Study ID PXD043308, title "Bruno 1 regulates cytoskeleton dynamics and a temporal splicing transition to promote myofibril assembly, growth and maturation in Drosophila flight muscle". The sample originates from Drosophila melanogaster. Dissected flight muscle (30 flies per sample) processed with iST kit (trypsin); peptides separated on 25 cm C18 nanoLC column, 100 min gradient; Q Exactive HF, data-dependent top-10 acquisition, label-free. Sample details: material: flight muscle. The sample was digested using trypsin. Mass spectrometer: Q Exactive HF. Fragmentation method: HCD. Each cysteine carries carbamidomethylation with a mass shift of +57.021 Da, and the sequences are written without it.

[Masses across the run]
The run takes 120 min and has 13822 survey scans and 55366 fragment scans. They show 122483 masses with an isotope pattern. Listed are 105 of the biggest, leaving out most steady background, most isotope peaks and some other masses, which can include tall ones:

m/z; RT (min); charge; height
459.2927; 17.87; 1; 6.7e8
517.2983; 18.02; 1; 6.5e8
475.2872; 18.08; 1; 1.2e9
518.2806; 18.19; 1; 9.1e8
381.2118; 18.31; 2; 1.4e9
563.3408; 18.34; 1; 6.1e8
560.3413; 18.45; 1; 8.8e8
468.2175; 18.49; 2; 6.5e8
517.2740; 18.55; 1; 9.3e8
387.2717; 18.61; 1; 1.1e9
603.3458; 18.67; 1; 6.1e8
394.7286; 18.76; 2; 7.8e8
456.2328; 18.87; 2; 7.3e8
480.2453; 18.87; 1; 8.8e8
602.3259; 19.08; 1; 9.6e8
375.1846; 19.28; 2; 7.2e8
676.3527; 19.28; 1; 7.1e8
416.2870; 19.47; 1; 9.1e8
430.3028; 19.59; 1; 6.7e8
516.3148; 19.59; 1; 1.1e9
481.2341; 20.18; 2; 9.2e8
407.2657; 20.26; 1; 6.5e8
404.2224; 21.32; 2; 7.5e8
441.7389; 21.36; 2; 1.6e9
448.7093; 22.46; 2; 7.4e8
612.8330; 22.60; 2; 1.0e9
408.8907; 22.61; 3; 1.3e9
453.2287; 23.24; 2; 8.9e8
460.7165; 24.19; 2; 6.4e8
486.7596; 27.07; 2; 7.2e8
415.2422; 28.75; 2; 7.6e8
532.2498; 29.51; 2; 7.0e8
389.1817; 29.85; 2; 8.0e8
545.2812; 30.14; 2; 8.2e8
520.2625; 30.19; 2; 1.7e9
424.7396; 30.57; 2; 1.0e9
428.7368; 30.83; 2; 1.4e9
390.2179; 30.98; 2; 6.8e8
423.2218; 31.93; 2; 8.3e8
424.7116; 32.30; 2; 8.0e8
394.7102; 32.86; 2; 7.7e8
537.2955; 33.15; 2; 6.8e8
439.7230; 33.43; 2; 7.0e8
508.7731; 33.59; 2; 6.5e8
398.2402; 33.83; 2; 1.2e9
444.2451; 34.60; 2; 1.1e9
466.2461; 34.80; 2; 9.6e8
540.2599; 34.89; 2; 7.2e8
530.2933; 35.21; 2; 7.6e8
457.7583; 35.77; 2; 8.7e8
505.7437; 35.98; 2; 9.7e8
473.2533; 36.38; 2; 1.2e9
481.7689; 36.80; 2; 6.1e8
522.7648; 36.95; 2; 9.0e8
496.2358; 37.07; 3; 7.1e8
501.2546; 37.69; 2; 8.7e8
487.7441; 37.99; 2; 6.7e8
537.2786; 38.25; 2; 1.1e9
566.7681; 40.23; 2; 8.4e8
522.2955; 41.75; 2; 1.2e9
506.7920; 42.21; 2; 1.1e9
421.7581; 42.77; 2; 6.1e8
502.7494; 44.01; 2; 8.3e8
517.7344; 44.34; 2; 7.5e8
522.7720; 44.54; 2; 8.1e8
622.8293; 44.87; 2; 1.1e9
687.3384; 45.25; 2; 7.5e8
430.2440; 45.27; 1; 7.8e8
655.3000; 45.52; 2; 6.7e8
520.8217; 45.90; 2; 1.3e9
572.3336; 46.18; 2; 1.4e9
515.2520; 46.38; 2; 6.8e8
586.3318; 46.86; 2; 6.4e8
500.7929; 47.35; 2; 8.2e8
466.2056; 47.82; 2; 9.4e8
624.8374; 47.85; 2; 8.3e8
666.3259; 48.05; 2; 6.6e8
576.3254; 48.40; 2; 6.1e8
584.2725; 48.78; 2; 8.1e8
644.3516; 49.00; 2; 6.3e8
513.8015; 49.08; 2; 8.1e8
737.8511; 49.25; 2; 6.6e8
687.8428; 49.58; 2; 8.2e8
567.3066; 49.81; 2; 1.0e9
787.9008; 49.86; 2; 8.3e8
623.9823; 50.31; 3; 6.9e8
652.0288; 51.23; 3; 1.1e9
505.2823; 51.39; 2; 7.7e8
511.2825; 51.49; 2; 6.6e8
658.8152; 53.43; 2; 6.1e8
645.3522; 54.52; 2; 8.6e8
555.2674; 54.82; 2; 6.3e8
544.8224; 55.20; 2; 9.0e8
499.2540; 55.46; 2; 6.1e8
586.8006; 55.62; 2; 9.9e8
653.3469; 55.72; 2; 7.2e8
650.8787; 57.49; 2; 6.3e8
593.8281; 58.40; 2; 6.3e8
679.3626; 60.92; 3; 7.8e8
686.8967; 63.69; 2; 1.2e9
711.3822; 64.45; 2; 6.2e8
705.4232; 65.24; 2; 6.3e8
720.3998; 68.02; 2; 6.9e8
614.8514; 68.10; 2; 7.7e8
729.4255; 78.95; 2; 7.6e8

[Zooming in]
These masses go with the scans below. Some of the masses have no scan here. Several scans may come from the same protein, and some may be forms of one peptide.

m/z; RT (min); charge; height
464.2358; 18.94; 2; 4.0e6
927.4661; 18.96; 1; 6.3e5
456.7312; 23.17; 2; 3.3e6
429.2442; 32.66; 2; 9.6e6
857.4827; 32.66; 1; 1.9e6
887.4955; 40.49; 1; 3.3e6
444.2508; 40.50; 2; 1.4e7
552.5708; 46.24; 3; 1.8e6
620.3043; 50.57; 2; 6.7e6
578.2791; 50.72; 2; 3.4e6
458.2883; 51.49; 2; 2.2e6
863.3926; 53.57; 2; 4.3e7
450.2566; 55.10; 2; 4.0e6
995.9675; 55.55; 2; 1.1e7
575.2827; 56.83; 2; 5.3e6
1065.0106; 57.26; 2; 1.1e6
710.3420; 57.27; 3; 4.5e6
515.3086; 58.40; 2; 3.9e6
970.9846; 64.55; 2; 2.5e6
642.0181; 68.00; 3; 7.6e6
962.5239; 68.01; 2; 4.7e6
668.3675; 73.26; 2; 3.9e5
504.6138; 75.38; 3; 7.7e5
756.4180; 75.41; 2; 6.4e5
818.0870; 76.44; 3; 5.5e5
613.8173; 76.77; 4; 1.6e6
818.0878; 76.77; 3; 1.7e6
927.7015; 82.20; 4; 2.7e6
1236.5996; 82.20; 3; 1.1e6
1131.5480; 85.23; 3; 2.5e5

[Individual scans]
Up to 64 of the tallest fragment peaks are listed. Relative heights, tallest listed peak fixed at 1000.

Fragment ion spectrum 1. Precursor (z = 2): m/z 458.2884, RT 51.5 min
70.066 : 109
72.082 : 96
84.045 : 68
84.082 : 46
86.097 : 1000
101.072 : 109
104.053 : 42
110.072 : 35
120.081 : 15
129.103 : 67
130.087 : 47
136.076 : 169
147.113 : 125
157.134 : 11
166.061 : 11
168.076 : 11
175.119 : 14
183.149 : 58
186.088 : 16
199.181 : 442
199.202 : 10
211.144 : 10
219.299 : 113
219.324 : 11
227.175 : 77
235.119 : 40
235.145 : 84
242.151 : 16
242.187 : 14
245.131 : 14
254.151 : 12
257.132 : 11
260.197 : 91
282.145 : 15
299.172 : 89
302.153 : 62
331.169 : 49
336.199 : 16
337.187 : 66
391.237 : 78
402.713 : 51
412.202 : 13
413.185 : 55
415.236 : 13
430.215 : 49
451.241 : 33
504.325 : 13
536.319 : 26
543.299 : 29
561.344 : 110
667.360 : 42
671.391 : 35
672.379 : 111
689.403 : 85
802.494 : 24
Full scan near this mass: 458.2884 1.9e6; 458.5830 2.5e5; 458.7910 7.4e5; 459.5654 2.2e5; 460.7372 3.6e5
Ranked matches:
* LLQGIMLK (99%)
Source protein: Phosphoenolpyruvate carboxykinase [GTP] (Pepck2, Q7JXB5)
Ions assigned:
84.045,imm Q-NH3
84.082,imm K-NH3
86.097,imm L/I
101.072,imm Q
104.053,imm M
129.103,y1-H2O
130.087,y1-NH3
147.113,y1
186.088,int QG
199.181,a2
227.175,b2
242.151,int LQ
242.187,y2-H2O
245.131,int IM
260.197,y2
299.172,int LQG
302.153,int GIM
391.237,y3
415.236,int GIML
430.215,int QGIM
504.325,y4
561.344,y5
672.379,y6-NH3
689.403,y6
802.494,y7

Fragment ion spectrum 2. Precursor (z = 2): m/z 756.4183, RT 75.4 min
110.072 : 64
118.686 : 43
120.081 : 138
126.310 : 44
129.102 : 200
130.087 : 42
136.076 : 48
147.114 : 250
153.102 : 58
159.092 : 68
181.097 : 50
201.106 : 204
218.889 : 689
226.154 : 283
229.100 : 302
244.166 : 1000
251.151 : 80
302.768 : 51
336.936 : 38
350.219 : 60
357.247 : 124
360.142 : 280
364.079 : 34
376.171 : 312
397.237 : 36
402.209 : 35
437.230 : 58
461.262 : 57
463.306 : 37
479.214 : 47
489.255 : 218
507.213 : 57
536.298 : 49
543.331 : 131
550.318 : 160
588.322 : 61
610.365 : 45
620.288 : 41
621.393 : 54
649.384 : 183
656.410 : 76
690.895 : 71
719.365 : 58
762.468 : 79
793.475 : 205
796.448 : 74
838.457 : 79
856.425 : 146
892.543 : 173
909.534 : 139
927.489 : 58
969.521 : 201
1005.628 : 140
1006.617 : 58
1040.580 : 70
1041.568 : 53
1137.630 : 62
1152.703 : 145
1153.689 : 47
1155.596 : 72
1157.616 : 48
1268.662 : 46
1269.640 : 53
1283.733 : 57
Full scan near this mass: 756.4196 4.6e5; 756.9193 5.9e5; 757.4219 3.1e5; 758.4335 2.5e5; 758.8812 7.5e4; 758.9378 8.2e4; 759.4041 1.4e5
Ranked matches:
* MPMFLVHLWLPK (99%)
Source protein: NADH-ubiquinone oxidoreductase chain 4 (mt:ND4, P18931)
Ions assigned:
110.072,imm H
120.081,imm F
129.102,y1-H2O
130.087,y1-NH3
147.114,y1
159.092,imm W
201.106,a2
226.154,y2-H2O
229.100,b2
244.166,y2
251.151,int HL
350.219,int LVH
357.247,y3
360.142,b3
376.171,int PMF
397.237,y6^2
437.230,int HLW
463.306,int LVHL
479.214,a4
489.255,int PMFL
507.213,b4
536.298,int VHLW
543.331,y4
550.318,int HLWL
588.322,int PMFLV
620.288,b5
656.410,y5
690.895,y11^2
719.365,b6
793.475,y6
856.425,b7
892.543,y7
969.521,b8
1005.628,y8
1152.703,y9
1155.596,b9
1268.662,b10
1283.733,y10

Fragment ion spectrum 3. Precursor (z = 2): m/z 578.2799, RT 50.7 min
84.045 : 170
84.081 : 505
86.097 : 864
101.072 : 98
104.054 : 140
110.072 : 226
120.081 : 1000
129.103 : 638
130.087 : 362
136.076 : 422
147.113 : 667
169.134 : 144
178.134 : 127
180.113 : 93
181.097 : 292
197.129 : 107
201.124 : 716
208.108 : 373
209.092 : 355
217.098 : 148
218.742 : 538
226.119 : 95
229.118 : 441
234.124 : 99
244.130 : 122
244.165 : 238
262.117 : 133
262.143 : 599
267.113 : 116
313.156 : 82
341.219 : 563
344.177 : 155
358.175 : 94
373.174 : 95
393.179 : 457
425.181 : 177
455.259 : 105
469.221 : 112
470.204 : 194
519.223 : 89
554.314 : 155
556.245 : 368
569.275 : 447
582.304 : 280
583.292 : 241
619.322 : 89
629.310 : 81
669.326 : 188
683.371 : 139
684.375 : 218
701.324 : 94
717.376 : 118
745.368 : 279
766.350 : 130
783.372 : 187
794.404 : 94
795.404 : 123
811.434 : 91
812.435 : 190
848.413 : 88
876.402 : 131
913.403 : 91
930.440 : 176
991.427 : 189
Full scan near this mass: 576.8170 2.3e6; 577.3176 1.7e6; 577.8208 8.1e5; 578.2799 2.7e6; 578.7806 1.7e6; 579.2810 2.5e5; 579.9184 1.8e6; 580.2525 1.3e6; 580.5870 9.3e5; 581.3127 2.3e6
Ranked matches:
* QPFNLYMDK (99%)
Source protein: Large ribosomal subunit protein mL38 (mRpL38, Q9VY48)
Ions assigned:
84.045,imm Q-NH3
84.081,imm K-NH3
86.097,imm L/I
101.072,a1
104.054,imm M
120.081,imm F
129.103,y1-H2O
130.087,y1-NH3
136.076,imm Y
147.113,y1
208.108,b2-H2O
209.092,b2-NH3
226.119,b2
234.124,int FN-CO
244.130,y2-H2O
262.117,int FN
262.143,y2
393.179,y3
469.221,b4-H2O
470.204,b4-NH3
556.245,y4
569.275,p-H2O^2
582.304,b5-H2O
583.292,b5-NH3
669.326,y5
745.368,b6-H2O
766.350,y6-NH3
783.372,y6
876.402,b7-H2O
930.440,y7
991.427,b8-H2O

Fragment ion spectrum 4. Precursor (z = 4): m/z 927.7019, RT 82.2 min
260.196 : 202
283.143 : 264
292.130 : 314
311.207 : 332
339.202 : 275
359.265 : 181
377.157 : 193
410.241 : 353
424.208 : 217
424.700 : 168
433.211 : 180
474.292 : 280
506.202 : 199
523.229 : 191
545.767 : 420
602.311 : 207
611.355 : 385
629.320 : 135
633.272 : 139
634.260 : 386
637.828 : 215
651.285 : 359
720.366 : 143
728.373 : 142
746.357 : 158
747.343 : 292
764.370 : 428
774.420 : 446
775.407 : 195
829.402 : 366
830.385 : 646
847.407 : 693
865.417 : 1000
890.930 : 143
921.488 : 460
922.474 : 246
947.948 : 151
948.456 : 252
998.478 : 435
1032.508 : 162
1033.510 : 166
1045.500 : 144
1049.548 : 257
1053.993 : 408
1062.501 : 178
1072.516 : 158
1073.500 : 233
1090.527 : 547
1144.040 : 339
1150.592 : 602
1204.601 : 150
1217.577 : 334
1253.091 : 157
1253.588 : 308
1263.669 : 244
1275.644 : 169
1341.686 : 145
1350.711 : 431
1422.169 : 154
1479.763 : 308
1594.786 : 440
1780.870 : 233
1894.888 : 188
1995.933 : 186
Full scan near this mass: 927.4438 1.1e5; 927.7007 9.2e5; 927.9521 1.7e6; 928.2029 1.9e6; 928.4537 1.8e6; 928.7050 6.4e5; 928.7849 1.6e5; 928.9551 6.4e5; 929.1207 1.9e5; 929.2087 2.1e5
Ranked matches:
* QHQEQLTPAGLAFYQTNWDESLTQFYHDVLK (99%)
Source protein: Large ribosomal subunit protein mL38 (mRpL38, Q9VY48)
Ions assigned:
260.196,y2
292.130,int YQ
339.202,int PAGL
359.265,y3
377.157,b3-NH3
410.241,int PAGLA
424.208,b7-H2O^2
424.700,b7-NH3^2
433.211,b7^2
474.292,y4
506.202,b4-NH3
523.229,b4
545.767,b10^2
602.311,b11^2
611.355,y5
629.320,b12-NH3^2
633.272,b5-H2O
634.260,b5-NH3
637.828,b12^2
651.285,b5
746.357,b6-H2O
747.343,b6-NH3
764.370,b6
774.420,y6
829.402,y28^4
847.407,b7-H2O
865.417,b7
890.930,y14^2
921.488,y7
947.948,y15^2
948.456,y24^3
998.478,y16^2
1032.508,y8-NH3
1033.510,b9
1049.548,y8
1053.993,y17-NH3^2
1062.501,y17^2
1072.516,b10-H2O
1073.500,b10-NH3
1090.527,b10
1144.040,y18^2
1150.592,y9
1217.577,y19^2
1253.091,y20^2
1253.588,y20^2 13C
1263.669,y10
1350.711,y11
1422.169,y24^2
1479.763,y12
1594.786,y13
1780.870,y14
1894.888,y15
1995.933,y16

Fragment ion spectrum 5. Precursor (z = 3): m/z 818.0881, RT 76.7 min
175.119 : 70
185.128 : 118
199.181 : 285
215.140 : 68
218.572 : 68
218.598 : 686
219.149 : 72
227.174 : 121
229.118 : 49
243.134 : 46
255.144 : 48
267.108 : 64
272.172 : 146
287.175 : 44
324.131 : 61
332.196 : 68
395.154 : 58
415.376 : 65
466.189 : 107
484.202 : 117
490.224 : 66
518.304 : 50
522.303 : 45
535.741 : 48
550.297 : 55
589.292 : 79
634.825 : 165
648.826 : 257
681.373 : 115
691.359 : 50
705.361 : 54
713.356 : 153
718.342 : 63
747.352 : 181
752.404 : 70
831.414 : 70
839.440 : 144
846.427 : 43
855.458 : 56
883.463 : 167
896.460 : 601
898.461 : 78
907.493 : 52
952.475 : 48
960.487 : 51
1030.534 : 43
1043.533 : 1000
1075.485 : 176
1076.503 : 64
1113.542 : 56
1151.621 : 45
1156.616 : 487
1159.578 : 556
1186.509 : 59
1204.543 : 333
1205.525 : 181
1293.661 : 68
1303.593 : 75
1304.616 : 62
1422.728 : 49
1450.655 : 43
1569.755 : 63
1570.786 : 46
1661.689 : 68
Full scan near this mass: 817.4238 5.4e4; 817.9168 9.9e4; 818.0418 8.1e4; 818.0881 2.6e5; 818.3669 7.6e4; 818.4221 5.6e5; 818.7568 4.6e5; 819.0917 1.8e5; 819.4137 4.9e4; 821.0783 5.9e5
Ranked matches: unidentified

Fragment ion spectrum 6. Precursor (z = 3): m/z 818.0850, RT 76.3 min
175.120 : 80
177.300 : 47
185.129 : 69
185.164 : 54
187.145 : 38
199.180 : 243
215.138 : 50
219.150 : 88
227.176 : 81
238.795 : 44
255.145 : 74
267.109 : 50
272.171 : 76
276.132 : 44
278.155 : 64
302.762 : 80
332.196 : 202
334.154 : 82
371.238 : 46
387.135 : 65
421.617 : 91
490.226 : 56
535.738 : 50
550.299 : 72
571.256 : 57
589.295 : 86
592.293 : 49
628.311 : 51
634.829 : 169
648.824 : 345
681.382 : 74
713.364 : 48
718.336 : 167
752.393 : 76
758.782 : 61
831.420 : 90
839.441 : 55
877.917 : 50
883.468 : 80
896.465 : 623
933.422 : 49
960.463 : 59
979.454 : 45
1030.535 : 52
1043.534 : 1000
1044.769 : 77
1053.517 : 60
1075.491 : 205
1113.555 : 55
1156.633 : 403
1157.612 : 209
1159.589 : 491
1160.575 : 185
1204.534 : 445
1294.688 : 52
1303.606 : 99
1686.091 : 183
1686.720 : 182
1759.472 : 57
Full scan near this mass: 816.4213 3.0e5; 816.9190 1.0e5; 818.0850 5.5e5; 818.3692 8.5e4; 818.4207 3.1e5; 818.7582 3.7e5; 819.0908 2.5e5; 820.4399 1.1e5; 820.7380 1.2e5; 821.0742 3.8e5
Ranked matches: unknown

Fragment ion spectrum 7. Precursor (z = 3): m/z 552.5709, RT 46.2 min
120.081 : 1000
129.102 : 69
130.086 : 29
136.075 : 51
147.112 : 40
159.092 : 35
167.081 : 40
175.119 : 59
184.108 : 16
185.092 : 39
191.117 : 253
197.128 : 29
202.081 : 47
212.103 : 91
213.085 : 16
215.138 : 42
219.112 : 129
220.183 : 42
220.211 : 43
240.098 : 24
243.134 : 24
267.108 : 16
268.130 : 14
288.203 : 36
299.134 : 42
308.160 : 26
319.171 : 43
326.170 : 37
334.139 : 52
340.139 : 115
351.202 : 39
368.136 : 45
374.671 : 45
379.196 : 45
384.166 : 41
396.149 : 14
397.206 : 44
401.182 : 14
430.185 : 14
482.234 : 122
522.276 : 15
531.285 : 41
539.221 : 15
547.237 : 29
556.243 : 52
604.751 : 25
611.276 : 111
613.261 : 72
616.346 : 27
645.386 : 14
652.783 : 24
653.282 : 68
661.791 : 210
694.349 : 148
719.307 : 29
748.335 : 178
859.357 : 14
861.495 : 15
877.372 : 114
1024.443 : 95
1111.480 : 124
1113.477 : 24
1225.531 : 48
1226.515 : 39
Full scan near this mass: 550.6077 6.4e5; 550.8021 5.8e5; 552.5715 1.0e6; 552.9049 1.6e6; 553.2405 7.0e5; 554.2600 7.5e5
Ranked matches:
* FADPNSFEHEYGSR (90%)
Source protein: Protein no-on-transient A (nonA, Q04047)
Ions assigned:
120.081,imm F
136.075,imm Y
175.119,y1
184.108,int PN-CO
185.092,int DP-CO
191.117,a2
202.081,int NS
212.103,int PN
213.085,int DP
219.112,b2
267.108,int EH
299.134,int PNS
319.171,y3
334.139,b3
374.671,y6^2
396.149,int EHE
430.185,y7-H2O^2
482.234,y4
547.237,y9-H2O^2
556.243,y9^2
604.751,y10-NH3^2
611.276,y5
613.261,y10^2
652.783,y11-H2O^2
653.282,y11-NH3^2
661.791,y11^2
719.307,y12^2
748.335,y6
877.372,y7
1024.443,y8
1111.480,y9
1225.531,y10

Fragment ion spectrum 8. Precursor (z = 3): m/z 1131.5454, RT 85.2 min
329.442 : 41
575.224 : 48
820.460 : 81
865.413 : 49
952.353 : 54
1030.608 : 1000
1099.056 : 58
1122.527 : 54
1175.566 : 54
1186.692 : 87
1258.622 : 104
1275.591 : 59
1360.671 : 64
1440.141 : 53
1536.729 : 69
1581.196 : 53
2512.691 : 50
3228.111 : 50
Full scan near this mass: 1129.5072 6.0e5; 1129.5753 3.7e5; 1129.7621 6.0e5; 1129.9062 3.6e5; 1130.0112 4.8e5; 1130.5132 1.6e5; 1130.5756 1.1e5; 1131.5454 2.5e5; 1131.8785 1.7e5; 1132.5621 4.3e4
Ranked matches:
* FCTPASQCPIIDPAWEDSEGVPISAILFGGR isolated at M+2 (60%)
Source protein: Phosphoenolpyruvate carboxykinase [GTP] (Pepck2, Q7JXB5), if the peptide is right
Ions assigned:
820.460,y8
952.353,b8
1030.608,y10
1186.692,y12
1275.591,b11

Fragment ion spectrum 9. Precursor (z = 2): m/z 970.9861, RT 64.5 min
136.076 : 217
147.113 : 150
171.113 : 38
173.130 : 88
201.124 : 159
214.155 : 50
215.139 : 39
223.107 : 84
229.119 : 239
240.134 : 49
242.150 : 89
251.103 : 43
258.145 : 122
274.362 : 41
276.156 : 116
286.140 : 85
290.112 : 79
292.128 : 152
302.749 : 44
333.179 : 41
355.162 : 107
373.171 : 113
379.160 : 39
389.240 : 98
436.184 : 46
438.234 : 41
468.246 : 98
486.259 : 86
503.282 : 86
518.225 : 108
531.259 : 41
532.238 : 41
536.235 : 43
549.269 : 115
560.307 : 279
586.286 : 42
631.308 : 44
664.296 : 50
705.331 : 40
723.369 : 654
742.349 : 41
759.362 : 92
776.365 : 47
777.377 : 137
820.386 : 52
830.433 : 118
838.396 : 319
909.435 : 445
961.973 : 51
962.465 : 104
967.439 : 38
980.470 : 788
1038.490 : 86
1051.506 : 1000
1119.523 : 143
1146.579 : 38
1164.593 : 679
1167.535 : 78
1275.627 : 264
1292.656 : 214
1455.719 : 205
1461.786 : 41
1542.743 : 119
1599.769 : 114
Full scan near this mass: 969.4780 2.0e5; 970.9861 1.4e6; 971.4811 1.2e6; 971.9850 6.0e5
Ranked matches:
* LDLGSYQLAAADYGNLEK (99%)
Source protein: Large ribosomal subunit protein mL38 (mRpL38, Q9VY48)
Ions assigned:
136.076,imm Y
147.113,y1
171.113,int LG
201.124,a2
214.155,int QL-CO
223.107,int SY-CO
229.119,b2
242.150,int QL
251.103,int SY
258.145,y2-H2O
276.156,y2
286.140,int DLG
292.128,int YQ
373.171,int DLGS
379.160,int SYQ
389.240,y3
436.184,int GSYQ
468.246,b5-H2O
486.259,b5
503.282,y4
560.307,y5
631.308,b6-H2O
723.369,y6
759.362,b7-H2O
777.377,b7
820.386,y7-H2O
838.396,y7
909.435,y8
961.973,p-H2O^2
962.465,p-NH3^2
980.470,y9
1051.506,y10
1146.579,y11-H2O
1164.593,y11
1275.627,y12-NH3
1292.656,y12
1455.719,y13
1542.743,y14
1599.769,y15

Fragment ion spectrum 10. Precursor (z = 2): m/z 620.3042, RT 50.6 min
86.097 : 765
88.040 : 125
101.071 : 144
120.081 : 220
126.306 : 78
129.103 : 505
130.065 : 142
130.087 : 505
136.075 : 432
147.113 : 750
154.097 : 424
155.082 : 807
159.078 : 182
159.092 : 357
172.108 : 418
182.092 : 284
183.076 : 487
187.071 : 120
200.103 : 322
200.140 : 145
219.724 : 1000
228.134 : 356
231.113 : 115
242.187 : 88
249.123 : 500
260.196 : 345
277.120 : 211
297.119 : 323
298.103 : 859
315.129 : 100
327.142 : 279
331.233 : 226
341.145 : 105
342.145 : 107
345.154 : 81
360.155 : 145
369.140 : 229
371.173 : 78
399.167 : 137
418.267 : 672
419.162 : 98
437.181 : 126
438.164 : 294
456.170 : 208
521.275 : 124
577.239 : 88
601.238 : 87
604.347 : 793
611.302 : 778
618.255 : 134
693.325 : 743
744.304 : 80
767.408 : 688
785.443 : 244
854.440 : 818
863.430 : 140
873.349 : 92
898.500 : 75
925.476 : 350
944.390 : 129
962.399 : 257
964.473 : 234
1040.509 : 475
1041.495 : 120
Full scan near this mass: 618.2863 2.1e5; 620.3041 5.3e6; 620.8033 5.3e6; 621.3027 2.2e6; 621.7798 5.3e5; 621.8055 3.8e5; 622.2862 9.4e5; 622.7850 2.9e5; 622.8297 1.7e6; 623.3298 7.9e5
Ranked matches:
* QADASYWSALK (99%)
Source protein: GH19557p (Dmel\CG42371, B7YZZ0)
Ions assigned:
86.097,imm L/I
88.040,imm D
101.071,a1
129.103,y1-H2O
130.087,y1-NH3
136.075,imm Y
147.113,y1
159.078,int AS
159.092,imm W
172.108,a2
182.092,b2-H2O
183.076,b2-NH3
187.071,int AD
200.103,b2
242.187,y2-H2O
260.196,y2
297.119,b3-H2O
298.103,b3-NH3
315.129,b3
327.142,int WSA-H2O
331.233,y3
345.154,int WSA
369.140,b4-NH3
418.267,y4
437.181,int SYW
456.170,b5-NH3
604.347,y5
611.302,p-H2O^2
618.255,b6-H2O
767.408,y6
854.440,y7
925.476,y8
962.399,b9-H2O
1040.509,y9

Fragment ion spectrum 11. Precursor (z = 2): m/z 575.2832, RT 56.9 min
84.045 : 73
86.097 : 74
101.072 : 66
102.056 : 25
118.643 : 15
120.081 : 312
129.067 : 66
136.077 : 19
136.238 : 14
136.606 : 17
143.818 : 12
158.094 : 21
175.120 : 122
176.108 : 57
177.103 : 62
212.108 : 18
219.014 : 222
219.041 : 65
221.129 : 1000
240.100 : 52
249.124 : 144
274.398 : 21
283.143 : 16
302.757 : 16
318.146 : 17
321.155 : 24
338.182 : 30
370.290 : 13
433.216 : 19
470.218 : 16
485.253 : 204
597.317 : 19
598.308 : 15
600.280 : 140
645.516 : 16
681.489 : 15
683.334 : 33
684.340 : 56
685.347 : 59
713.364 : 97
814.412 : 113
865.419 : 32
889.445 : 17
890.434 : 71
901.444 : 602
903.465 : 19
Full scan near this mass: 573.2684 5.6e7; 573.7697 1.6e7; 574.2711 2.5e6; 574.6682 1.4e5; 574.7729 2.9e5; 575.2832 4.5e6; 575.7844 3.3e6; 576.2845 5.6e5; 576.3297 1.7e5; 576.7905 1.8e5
Ranked matches:
* TFSTLDFYR (99%)
Source protein: Large ribosomal subunit protein mL38 (mRpL38, Q9VY48)
Ions assigned:
86.097,imm L/I
120.081,imm F
136.077,imm Y
158.094,y1-NH3
175.120,y1
221.129,a2
249.124,b2
318.146,b3-H2O
321.155,y2-NH3
338.182,y2
485.253,y3
600.280,y4
713.364,y5
814.412,y6
901.444,y7

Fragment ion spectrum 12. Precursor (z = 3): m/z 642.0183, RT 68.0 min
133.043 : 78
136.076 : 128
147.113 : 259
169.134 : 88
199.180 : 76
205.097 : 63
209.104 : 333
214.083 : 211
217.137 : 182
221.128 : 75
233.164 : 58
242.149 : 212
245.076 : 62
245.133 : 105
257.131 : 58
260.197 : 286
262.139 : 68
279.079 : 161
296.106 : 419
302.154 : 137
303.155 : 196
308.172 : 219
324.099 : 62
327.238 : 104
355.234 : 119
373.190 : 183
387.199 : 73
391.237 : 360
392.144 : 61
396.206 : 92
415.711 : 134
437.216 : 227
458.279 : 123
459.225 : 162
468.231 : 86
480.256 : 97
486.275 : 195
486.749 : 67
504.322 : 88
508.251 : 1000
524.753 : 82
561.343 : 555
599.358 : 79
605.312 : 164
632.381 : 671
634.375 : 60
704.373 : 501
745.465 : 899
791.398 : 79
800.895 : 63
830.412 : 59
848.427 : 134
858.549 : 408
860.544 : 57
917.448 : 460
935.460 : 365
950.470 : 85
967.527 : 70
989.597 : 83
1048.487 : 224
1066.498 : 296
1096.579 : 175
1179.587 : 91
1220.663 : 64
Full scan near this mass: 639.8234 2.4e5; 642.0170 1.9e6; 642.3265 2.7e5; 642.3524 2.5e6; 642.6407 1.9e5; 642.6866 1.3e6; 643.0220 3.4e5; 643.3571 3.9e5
Ranked matches:
* AHVEAPVSGSMILAGIMLK (99%)
Source protein: NADH-ubiquinone oxidoreductase chain 4 (mt:ND4, P18931)
Ions assigned:
147.113,y1
209.104,b2
217.137,int MI-CO
242.149,int LAG
245.133,int MI
260.197,y2
302.154,int GIM
303.155,b6^2
308.172,b3
355.234,int ILAG
373.190,int AGIM
387.199,b8-H2O^2
391.237,y3
396.206,b8^2
415.711,b9-H2O^2
437.216,b4
459.225,b10-H2O^2
468.231,b10^2
480.256,a5
504.322,y4
508.251,b5
524.753,b11-H2O^2
561.343,y5
632.381,y6
704.373,b7
745.465,y7
791.398,b8
830.412,b9-H2O
848.427,b9
858.549,y8
917.448,b10-H2O
935.460,b10
989.597,y9
1048.487,b11-H2O
1066.498,b11
1179.587,b12

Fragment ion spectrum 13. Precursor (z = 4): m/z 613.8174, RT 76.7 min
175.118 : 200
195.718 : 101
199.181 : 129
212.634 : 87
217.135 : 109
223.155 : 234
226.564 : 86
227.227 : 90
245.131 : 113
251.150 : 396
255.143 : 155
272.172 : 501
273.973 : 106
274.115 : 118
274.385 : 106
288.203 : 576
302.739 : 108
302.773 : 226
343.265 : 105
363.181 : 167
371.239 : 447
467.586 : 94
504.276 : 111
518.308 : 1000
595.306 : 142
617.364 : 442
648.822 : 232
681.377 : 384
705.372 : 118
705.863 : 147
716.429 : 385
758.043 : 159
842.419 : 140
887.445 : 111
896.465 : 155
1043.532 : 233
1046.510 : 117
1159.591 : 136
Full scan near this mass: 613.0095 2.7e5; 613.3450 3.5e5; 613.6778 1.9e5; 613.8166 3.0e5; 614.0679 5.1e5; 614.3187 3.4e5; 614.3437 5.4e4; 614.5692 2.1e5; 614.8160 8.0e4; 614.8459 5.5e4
Ranked matches: unassigned

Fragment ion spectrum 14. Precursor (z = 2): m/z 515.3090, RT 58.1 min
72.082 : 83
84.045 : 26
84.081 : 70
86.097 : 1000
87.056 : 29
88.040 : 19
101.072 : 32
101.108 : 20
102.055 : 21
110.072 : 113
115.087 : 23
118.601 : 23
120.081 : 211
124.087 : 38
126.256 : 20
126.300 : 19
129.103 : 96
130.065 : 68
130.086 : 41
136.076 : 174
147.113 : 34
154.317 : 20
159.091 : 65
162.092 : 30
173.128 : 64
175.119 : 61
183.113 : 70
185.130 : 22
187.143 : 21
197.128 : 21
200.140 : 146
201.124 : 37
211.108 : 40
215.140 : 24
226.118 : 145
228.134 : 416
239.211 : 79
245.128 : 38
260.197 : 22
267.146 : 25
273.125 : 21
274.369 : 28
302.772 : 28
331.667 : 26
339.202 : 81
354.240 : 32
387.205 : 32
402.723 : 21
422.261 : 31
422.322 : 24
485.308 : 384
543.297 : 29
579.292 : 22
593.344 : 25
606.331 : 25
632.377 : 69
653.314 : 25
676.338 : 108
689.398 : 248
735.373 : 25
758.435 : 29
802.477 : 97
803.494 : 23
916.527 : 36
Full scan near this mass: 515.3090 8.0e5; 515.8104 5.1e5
Ranked matches:
* INIGFPQLK (99%)
Source protein: Large ribosomal subunit protein mL38 (mRpL38, Q9VY48)
Ions assigned:
84.045,imm Q-NH3
84.081,imm K-NH3
86.097,imm L/I
87.056,imm N
101.072,imm Q
101.108,imm K
120.081,imm F
129.103,y1-H2O
130.086,y1-NH3
147.113,y1
200.140,a2
211.108,b2-NH3
226.118,int PQ
228.134,b2
245.128,int FP
260.197,y2
339.202,int PQL
485.308,y4
632.377,y5
689.398,y6
802.477,y7
916.527,y8

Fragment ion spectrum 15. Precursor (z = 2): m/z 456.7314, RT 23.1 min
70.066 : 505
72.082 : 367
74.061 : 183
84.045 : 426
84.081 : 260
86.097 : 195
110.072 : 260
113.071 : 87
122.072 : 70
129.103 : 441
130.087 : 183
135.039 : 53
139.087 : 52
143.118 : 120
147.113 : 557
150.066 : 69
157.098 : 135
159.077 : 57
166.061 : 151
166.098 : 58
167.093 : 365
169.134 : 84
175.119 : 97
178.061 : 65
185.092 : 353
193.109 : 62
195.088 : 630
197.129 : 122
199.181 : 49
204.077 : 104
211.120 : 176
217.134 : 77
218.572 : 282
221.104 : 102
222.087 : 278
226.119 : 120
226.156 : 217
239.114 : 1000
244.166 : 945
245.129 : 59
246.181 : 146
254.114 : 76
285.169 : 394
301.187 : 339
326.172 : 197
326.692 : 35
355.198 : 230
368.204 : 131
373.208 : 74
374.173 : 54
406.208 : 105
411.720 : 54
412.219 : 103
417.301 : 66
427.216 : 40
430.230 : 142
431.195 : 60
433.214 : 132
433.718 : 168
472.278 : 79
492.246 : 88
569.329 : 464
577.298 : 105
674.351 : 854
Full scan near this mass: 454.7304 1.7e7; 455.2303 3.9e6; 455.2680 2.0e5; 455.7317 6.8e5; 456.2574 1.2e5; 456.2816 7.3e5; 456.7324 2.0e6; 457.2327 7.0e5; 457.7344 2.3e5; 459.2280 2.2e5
Ranked matches:
* THPFEGPK (99%)
Source protein: Large ribosomal subunit protein mL38 (mRpL38, Q9VY48)
Ions assigned:
70.066,imm P
74.061,a1
84.045,imm E-H2O
84.081,imm K-NH3
110.072,imm H
129.103,y1-H2O
130.087,y1-NH3
147.113,y1
211.120,a2
217.134,int PF-CO
221.104,b2-H2O
226.156,y2-H2O
239.114,b2
244.166,y2
245.129,int PF
301.187,y3
374.173,int PFE
406.208,y7^2
412.219,y4-H2O
430.230,y4
431.195,int PFEG
577.298,y5
674.351,y6

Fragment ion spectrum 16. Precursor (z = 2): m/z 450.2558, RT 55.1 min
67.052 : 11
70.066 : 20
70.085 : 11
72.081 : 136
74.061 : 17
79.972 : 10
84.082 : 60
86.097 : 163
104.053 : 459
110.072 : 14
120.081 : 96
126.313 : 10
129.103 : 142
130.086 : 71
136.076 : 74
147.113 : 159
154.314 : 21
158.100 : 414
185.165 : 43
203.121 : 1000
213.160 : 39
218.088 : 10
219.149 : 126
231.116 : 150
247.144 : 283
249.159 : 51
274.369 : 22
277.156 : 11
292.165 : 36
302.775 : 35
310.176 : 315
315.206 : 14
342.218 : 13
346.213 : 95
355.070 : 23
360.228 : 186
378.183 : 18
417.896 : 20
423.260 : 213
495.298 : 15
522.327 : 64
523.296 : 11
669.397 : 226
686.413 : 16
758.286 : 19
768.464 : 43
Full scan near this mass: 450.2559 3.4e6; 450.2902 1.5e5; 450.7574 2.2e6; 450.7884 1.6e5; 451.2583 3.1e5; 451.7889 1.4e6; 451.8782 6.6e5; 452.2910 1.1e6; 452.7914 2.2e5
Ranked matches:
* MVFVLYK (99%)
Source protein: Large ribosomal subunit protein mL38 (mRpL38, Q9VY48)
Ions assigned:
72.081,imm V
84.082,imm K-NH3
86.097,imm L/I
104.053,imm M
120.081,imm F
129.103,y1-H2O
130.086,y1-NH3
136.076,imm Y
147.113,y1
185.165,int VL-CO
203.121,a2
213.160,int VL
219.149,int VF-CO
231.116,b2
247.144,int VF
249.159,int LY-CO
277.156,int LY
292.165,y2-H2O
310.176,y2
346.213,int VFV
360.228,int FVL
378.183,b3
423.260,y3
522.327,y4
669.397,y5
768.464,y6

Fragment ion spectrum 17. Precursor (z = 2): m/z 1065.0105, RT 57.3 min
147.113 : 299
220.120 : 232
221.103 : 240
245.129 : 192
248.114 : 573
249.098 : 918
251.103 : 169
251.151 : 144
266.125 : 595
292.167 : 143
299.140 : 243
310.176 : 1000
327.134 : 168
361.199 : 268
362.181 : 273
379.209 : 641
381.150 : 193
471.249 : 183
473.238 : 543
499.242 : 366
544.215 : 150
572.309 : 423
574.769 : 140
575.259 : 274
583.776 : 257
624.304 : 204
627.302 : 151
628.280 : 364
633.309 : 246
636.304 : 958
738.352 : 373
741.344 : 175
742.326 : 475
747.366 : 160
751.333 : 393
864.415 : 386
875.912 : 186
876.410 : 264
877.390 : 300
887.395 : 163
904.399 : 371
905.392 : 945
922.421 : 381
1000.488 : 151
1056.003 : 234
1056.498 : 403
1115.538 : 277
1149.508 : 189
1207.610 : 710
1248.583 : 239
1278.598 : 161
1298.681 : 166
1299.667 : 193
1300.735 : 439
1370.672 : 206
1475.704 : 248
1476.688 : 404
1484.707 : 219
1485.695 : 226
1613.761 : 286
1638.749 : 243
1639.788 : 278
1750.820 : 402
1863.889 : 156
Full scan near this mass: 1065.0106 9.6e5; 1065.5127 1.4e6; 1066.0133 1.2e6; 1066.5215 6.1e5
Ranked matches:
* QHIHENYPFVLDYYYK (99%)
Source protein: GH19557p (Dmel\CG42371, B7YZZ0)
Ions assigned:
147.113,y1
245.129,int PF
248.114,b2-H2O
249.098,b2-NH3
251.151,int HI
266.125,b2
292.167,y2-H2O
299.140,int YY-CO
310.176,y2
327.134,int YY
361.199,b3-H2O
362.181,b3-NH3
379.209,b3
381.150,int HEN
473.238,y3
499.242,b4-NH3
544.215,int HENY
572.309,int PFVLD
574.769,b9-H2O^2
575.259,b9-NH3^2
583.776,b9^2
624.304,b10-H2O^2
627.302,b5-H2O
628.280,b5-NH3
633.309,b10^2
636.304,y4
738.352,b12-H2O^2
741.344,b6-H2O
742.326,b6-NH3
747.366,b12^2
751.333,y5
864.415,y6
875.912,y13^2
876.410,y13^2 13C
904.399,b7-H2O
905.392,b7-NH3
922.421,b7
1056.003,p-H2O^2
1056.498,p-NH3^2
1149.508,b9-NH3
1207.610,y9
1248.583,b10-NH3
1370.672,y10
1475.704,b12-H2O
1476.688,b12-NH3
1484.707,y11
1613.761,y12
1750.820,y13
1863.889,y14

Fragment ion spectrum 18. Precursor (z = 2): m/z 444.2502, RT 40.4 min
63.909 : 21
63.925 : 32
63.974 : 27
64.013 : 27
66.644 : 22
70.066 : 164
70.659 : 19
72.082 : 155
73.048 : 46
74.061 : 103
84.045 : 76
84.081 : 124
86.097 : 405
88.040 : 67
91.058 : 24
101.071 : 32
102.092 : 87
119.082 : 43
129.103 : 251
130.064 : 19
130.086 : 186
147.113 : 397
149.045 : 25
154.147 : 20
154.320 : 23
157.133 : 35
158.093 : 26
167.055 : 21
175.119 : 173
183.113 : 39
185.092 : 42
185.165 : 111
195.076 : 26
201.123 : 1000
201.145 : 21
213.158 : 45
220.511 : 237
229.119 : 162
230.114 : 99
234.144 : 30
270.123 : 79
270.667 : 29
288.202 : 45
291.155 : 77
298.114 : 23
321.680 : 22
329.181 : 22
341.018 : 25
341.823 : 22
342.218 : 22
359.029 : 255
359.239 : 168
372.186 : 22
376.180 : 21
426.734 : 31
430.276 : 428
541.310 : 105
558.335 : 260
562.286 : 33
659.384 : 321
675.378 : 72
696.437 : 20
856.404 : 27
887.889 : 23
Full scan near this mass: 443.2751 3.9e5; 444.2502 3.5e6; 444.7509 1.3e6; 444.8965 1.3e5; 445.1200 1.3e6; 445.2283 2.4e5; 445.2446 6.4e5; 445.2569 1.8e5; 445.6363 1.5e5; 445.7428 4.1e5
Ranked matches:
* DLTQAALR (99%)
Source protein: Large ribosomal subunit protein eL28 (RpL28, Q9VZS5)
Ions assigned:
74.061,imm T
84.045,imm Q-NH3
86.097,imm L/I
88.040,a1
101.071,imm Q
158.093,y1-NH3
175.119,y1
201.123,a2
229.119,b2
230.114,int TQ
288.202,y2
321.680,y6-NH3^2
359.239,y3
372.186,int TQAA
430.276,y4
541.310,y5-NH3
558.335,y5
659.384,y6

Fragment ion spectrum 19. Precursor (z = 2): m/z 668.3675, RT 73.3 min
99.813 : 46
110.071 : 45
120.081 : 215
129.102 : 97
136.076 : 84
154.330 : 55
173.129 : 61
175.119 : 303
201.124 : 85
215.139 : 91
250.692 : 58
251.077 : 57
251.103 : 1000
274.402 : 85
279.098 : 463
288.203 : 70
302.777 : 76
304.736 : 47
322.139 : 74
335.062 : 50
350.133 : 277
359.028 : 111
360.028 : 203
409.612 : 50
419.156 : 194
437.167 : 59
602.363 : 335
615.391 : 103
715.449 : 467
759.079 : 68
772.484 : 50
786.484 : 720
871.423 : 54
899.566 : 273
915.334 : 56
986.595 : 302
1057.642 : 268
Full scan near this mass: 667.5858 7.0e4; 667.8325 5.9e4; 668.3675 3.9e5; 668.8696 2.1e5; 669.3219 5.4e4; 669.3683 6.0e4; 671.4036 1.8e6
Ranked matches:
* DYASLALSNLLR (99%)
Source protein: Probable arginine--tRNA ligase, cytoplasmic (ArgRS, Q9VXN4)
Ions assigned:
136.076,imm Y
173.129,int SL-CO
175.119,y1
201.124,int SL
251.103,a2
279.098,b2
288.203,y2
322.139,a3
350.133,b3
419.156,b4-H2O
437.167,b4
602.363,y5
715.449,y6
786.484,y7
899.566,y8
986.595,y9
1057.642,y10

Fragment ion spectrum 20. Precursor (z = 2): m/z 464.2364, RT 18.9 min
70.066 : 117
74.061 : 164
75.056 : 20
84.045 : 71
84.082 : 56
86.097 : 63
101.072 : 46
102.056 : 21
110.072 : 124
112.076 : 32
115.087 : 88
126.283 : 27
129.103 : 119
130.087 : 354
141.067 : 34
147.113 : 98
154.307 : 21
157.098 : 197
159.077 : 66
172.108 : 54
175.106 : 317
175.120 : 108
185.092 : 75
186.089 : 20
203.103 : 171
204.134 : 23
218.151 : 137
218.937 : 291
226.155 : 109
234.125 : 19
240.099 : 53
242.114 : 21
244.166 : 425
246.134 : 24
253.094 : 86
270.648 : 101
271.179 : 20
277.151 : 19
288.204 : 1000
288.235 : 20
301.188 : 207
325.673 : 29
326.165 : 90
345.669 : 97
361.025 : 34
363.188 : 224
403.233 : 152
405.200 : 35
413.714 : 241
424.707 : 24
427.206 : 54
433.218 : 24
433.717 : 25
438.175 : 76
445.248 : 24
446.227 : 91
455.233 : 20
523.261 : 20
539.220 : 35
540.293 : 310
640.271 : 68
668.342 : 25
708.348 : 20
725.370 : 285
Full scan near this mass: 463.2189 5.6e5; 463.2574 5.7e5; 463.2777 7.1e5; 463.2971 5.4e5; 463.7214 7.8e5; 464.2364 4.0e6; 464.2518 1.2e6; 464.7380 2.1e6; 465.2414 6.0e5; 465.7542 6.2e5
Ranked matches:
* TTGQHDLR (99%)
Source protein: Large ribosomal subunit protein mL38 (mRpL38, Q9VY48)
Ions assigned:
74.061,a1
84.045,imm Q-NH3
86.097,imm L/I
101.072,imm Q
110.072,imm H
141.067,int TG-H2O
159.077,int TG
175.106,a2
175.120,y1
185.092,b2-H2O
186.089,int GQ
203.103,b2
242.114,b3-H2O
253.094,int HD
270.648,y4^2
271.179,y2-NH3
288.204,y2
325.673,y5-H2O^2
326.165,y5-NH3^2
363.188,y6^2
403.233,y3
405.200,y7-NH3^2
413.714,y7^2
438.175,int GQHD
455.233,p-H2O^2
523.261,y4-NH3
540.293,y4
640.271,b6
668.342,y5
708.348,y6-NH3
725.370,y6

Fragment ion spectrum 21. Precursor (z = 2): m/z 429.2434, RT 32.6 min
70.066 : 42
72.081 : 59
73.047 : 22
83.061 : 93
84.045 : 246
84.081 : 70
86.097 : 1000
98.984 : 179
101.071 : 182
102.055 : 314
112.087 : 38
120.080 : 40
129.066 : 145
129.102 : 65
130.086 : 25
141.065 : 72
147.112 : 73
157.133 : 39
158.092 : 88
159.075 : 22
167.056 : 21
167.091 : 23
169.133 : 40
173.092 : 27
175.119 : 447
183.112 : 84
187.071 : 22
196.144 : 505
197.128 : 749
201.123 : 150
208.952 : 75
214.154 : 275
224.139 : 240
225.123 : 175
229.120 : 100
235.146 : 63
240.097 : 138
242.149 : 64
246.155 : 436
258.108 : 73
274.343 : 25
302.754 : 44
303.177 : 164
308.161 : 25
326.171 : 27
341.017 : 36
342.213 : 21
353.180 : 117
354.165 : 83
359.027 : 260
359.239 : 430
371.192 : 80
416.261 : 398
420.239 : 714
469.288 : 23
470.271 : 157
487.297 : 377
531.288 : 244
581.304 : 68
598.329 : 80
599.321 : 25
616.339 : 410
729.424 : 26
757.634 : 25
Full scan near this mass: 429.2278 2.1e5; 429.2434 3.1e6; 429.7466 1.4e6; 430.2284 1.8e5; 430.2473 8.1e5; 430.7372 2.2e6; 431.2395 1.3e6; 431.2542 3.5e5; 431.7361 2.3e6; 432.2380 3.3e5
Ranked matches:
* QLEQLAR (90%)
Source protein: Large ribosomal subunit protein mL38 (mRpL38, Q9VY48)
Ions assigned:
84.045,imm E-H2O
86.097,imm L/I
101.071,a1
102.055,imm E
112.087,imm R-NH3
158.092,y1-NH3
175.119,y1
214.154,a2
224.139,b2-H2O
225.123,b2-NH3
240.097,int EQ-H2O
242.149,b2
246.155,y2
258.108,int EQ
342.213,y3-NH3
353.180,b3-H2O
354.165,b3-NH3
359.239,y3
371.192,b3
420.239,p-H2O^2
469.288,y4-H2O
470.271,y4-NH3
487.297,y4
598.329,y5-H2O
616.339,y5
729.424,y6

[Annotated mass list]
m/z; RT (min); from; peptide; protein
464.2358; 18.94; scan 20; TTGQHDLR; mRpL38
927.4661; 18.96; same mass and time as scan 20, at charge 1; TTGQHDLR; mRpL38
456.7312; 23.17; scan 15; THPFEGPK; mRpL38
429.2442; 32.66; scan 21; QLEQLAR; mRpL38
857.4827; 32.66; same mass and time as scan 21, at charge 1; QLEQLAR; mRpL38
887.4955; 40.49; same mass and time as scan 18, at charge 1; DLTQAALR; RpL28
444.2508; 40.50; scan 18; DLTQAALR; RpL28
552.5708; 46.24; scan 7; FADPNSFEHEYGSR; nonA
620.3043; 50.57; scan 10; QADASYWSALK; GH19557p (B7YZZ0)
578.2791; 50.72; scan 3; QPFNLYMDK; mRpL38
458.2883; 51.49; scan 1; LLQGIMLK; Pepck2
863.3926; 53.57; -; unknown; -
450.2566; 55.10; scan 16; MVFVLYK; mRpL38
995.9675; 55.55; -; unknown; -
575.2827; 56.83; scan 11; TFSTLDFYR; mRpL38
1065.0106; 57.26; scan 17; QHIHENYPFVLDYYYK; GH19557p (B7YZZ0)
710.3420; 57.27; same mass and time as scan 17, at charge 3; QHIHENYPFVLDYYYK; GH19557p (B7YZZ0)
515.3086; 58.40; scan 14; INIGFPQLK; mRpL38
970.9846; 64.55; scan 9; LDLGSYQLAAADYGNLEK; mRpL38
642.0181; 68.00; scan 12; AHVEAPVSGSMILAGIMLK; mt:ND4
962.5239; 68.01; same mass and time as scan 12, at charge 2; AHVEAPVSGSMILAGIMLK; mt:ND4
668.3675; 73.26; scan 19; DYASLALSNLLR; ArgRS
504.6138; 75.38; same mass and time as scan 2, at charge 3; MPMFLVHLWLPK; mt:ND4
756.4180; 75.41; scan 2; MPMFLVHLWLPK; mt:ND4
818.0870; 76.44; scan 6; unknown; -
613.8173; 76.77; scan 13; unknown; -
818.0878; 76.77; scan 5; unknown; -
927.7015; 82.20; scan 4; QHQEQLTPAGLAFYQTNWDESLTQFYHDVLK; mRpL38
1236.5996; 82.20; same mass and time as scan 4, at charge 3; QHQEQLTPAGLAFYQTNWDESLTQFYHDVLK; mRpL38
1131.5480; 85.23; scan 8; FCTPASQCPIIDPAWEDSEGVPISAILFGGR isolated at M+2 (uncertain); Pepck2, if the peptide is right

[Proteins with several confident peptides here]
- Scans 2 and 12: 2 peptides of NADH-ubiquinone oxidoreductase chain 4 (mt:ND4, P18931). These scans cover residues 195-225 of its 446 residues.
- Scans 3, 4, 9, 11, 14, 15, 16, 20 and 21: 9 peptides of Large ribosomal subunit protein mL38 (mRpL38, Q9VY48). These scans cover residues 63-71, 93-99, 117-124, 253-259, 264-281, 283-322, 347-355 and 374-381 of its 416 residues.
- Scans 10 and 17: 2 peptides of GH19557p (Dmel\CG42371, B7YZZ0). These scans cover residues 47-62 and 74-84 of its 87 residues.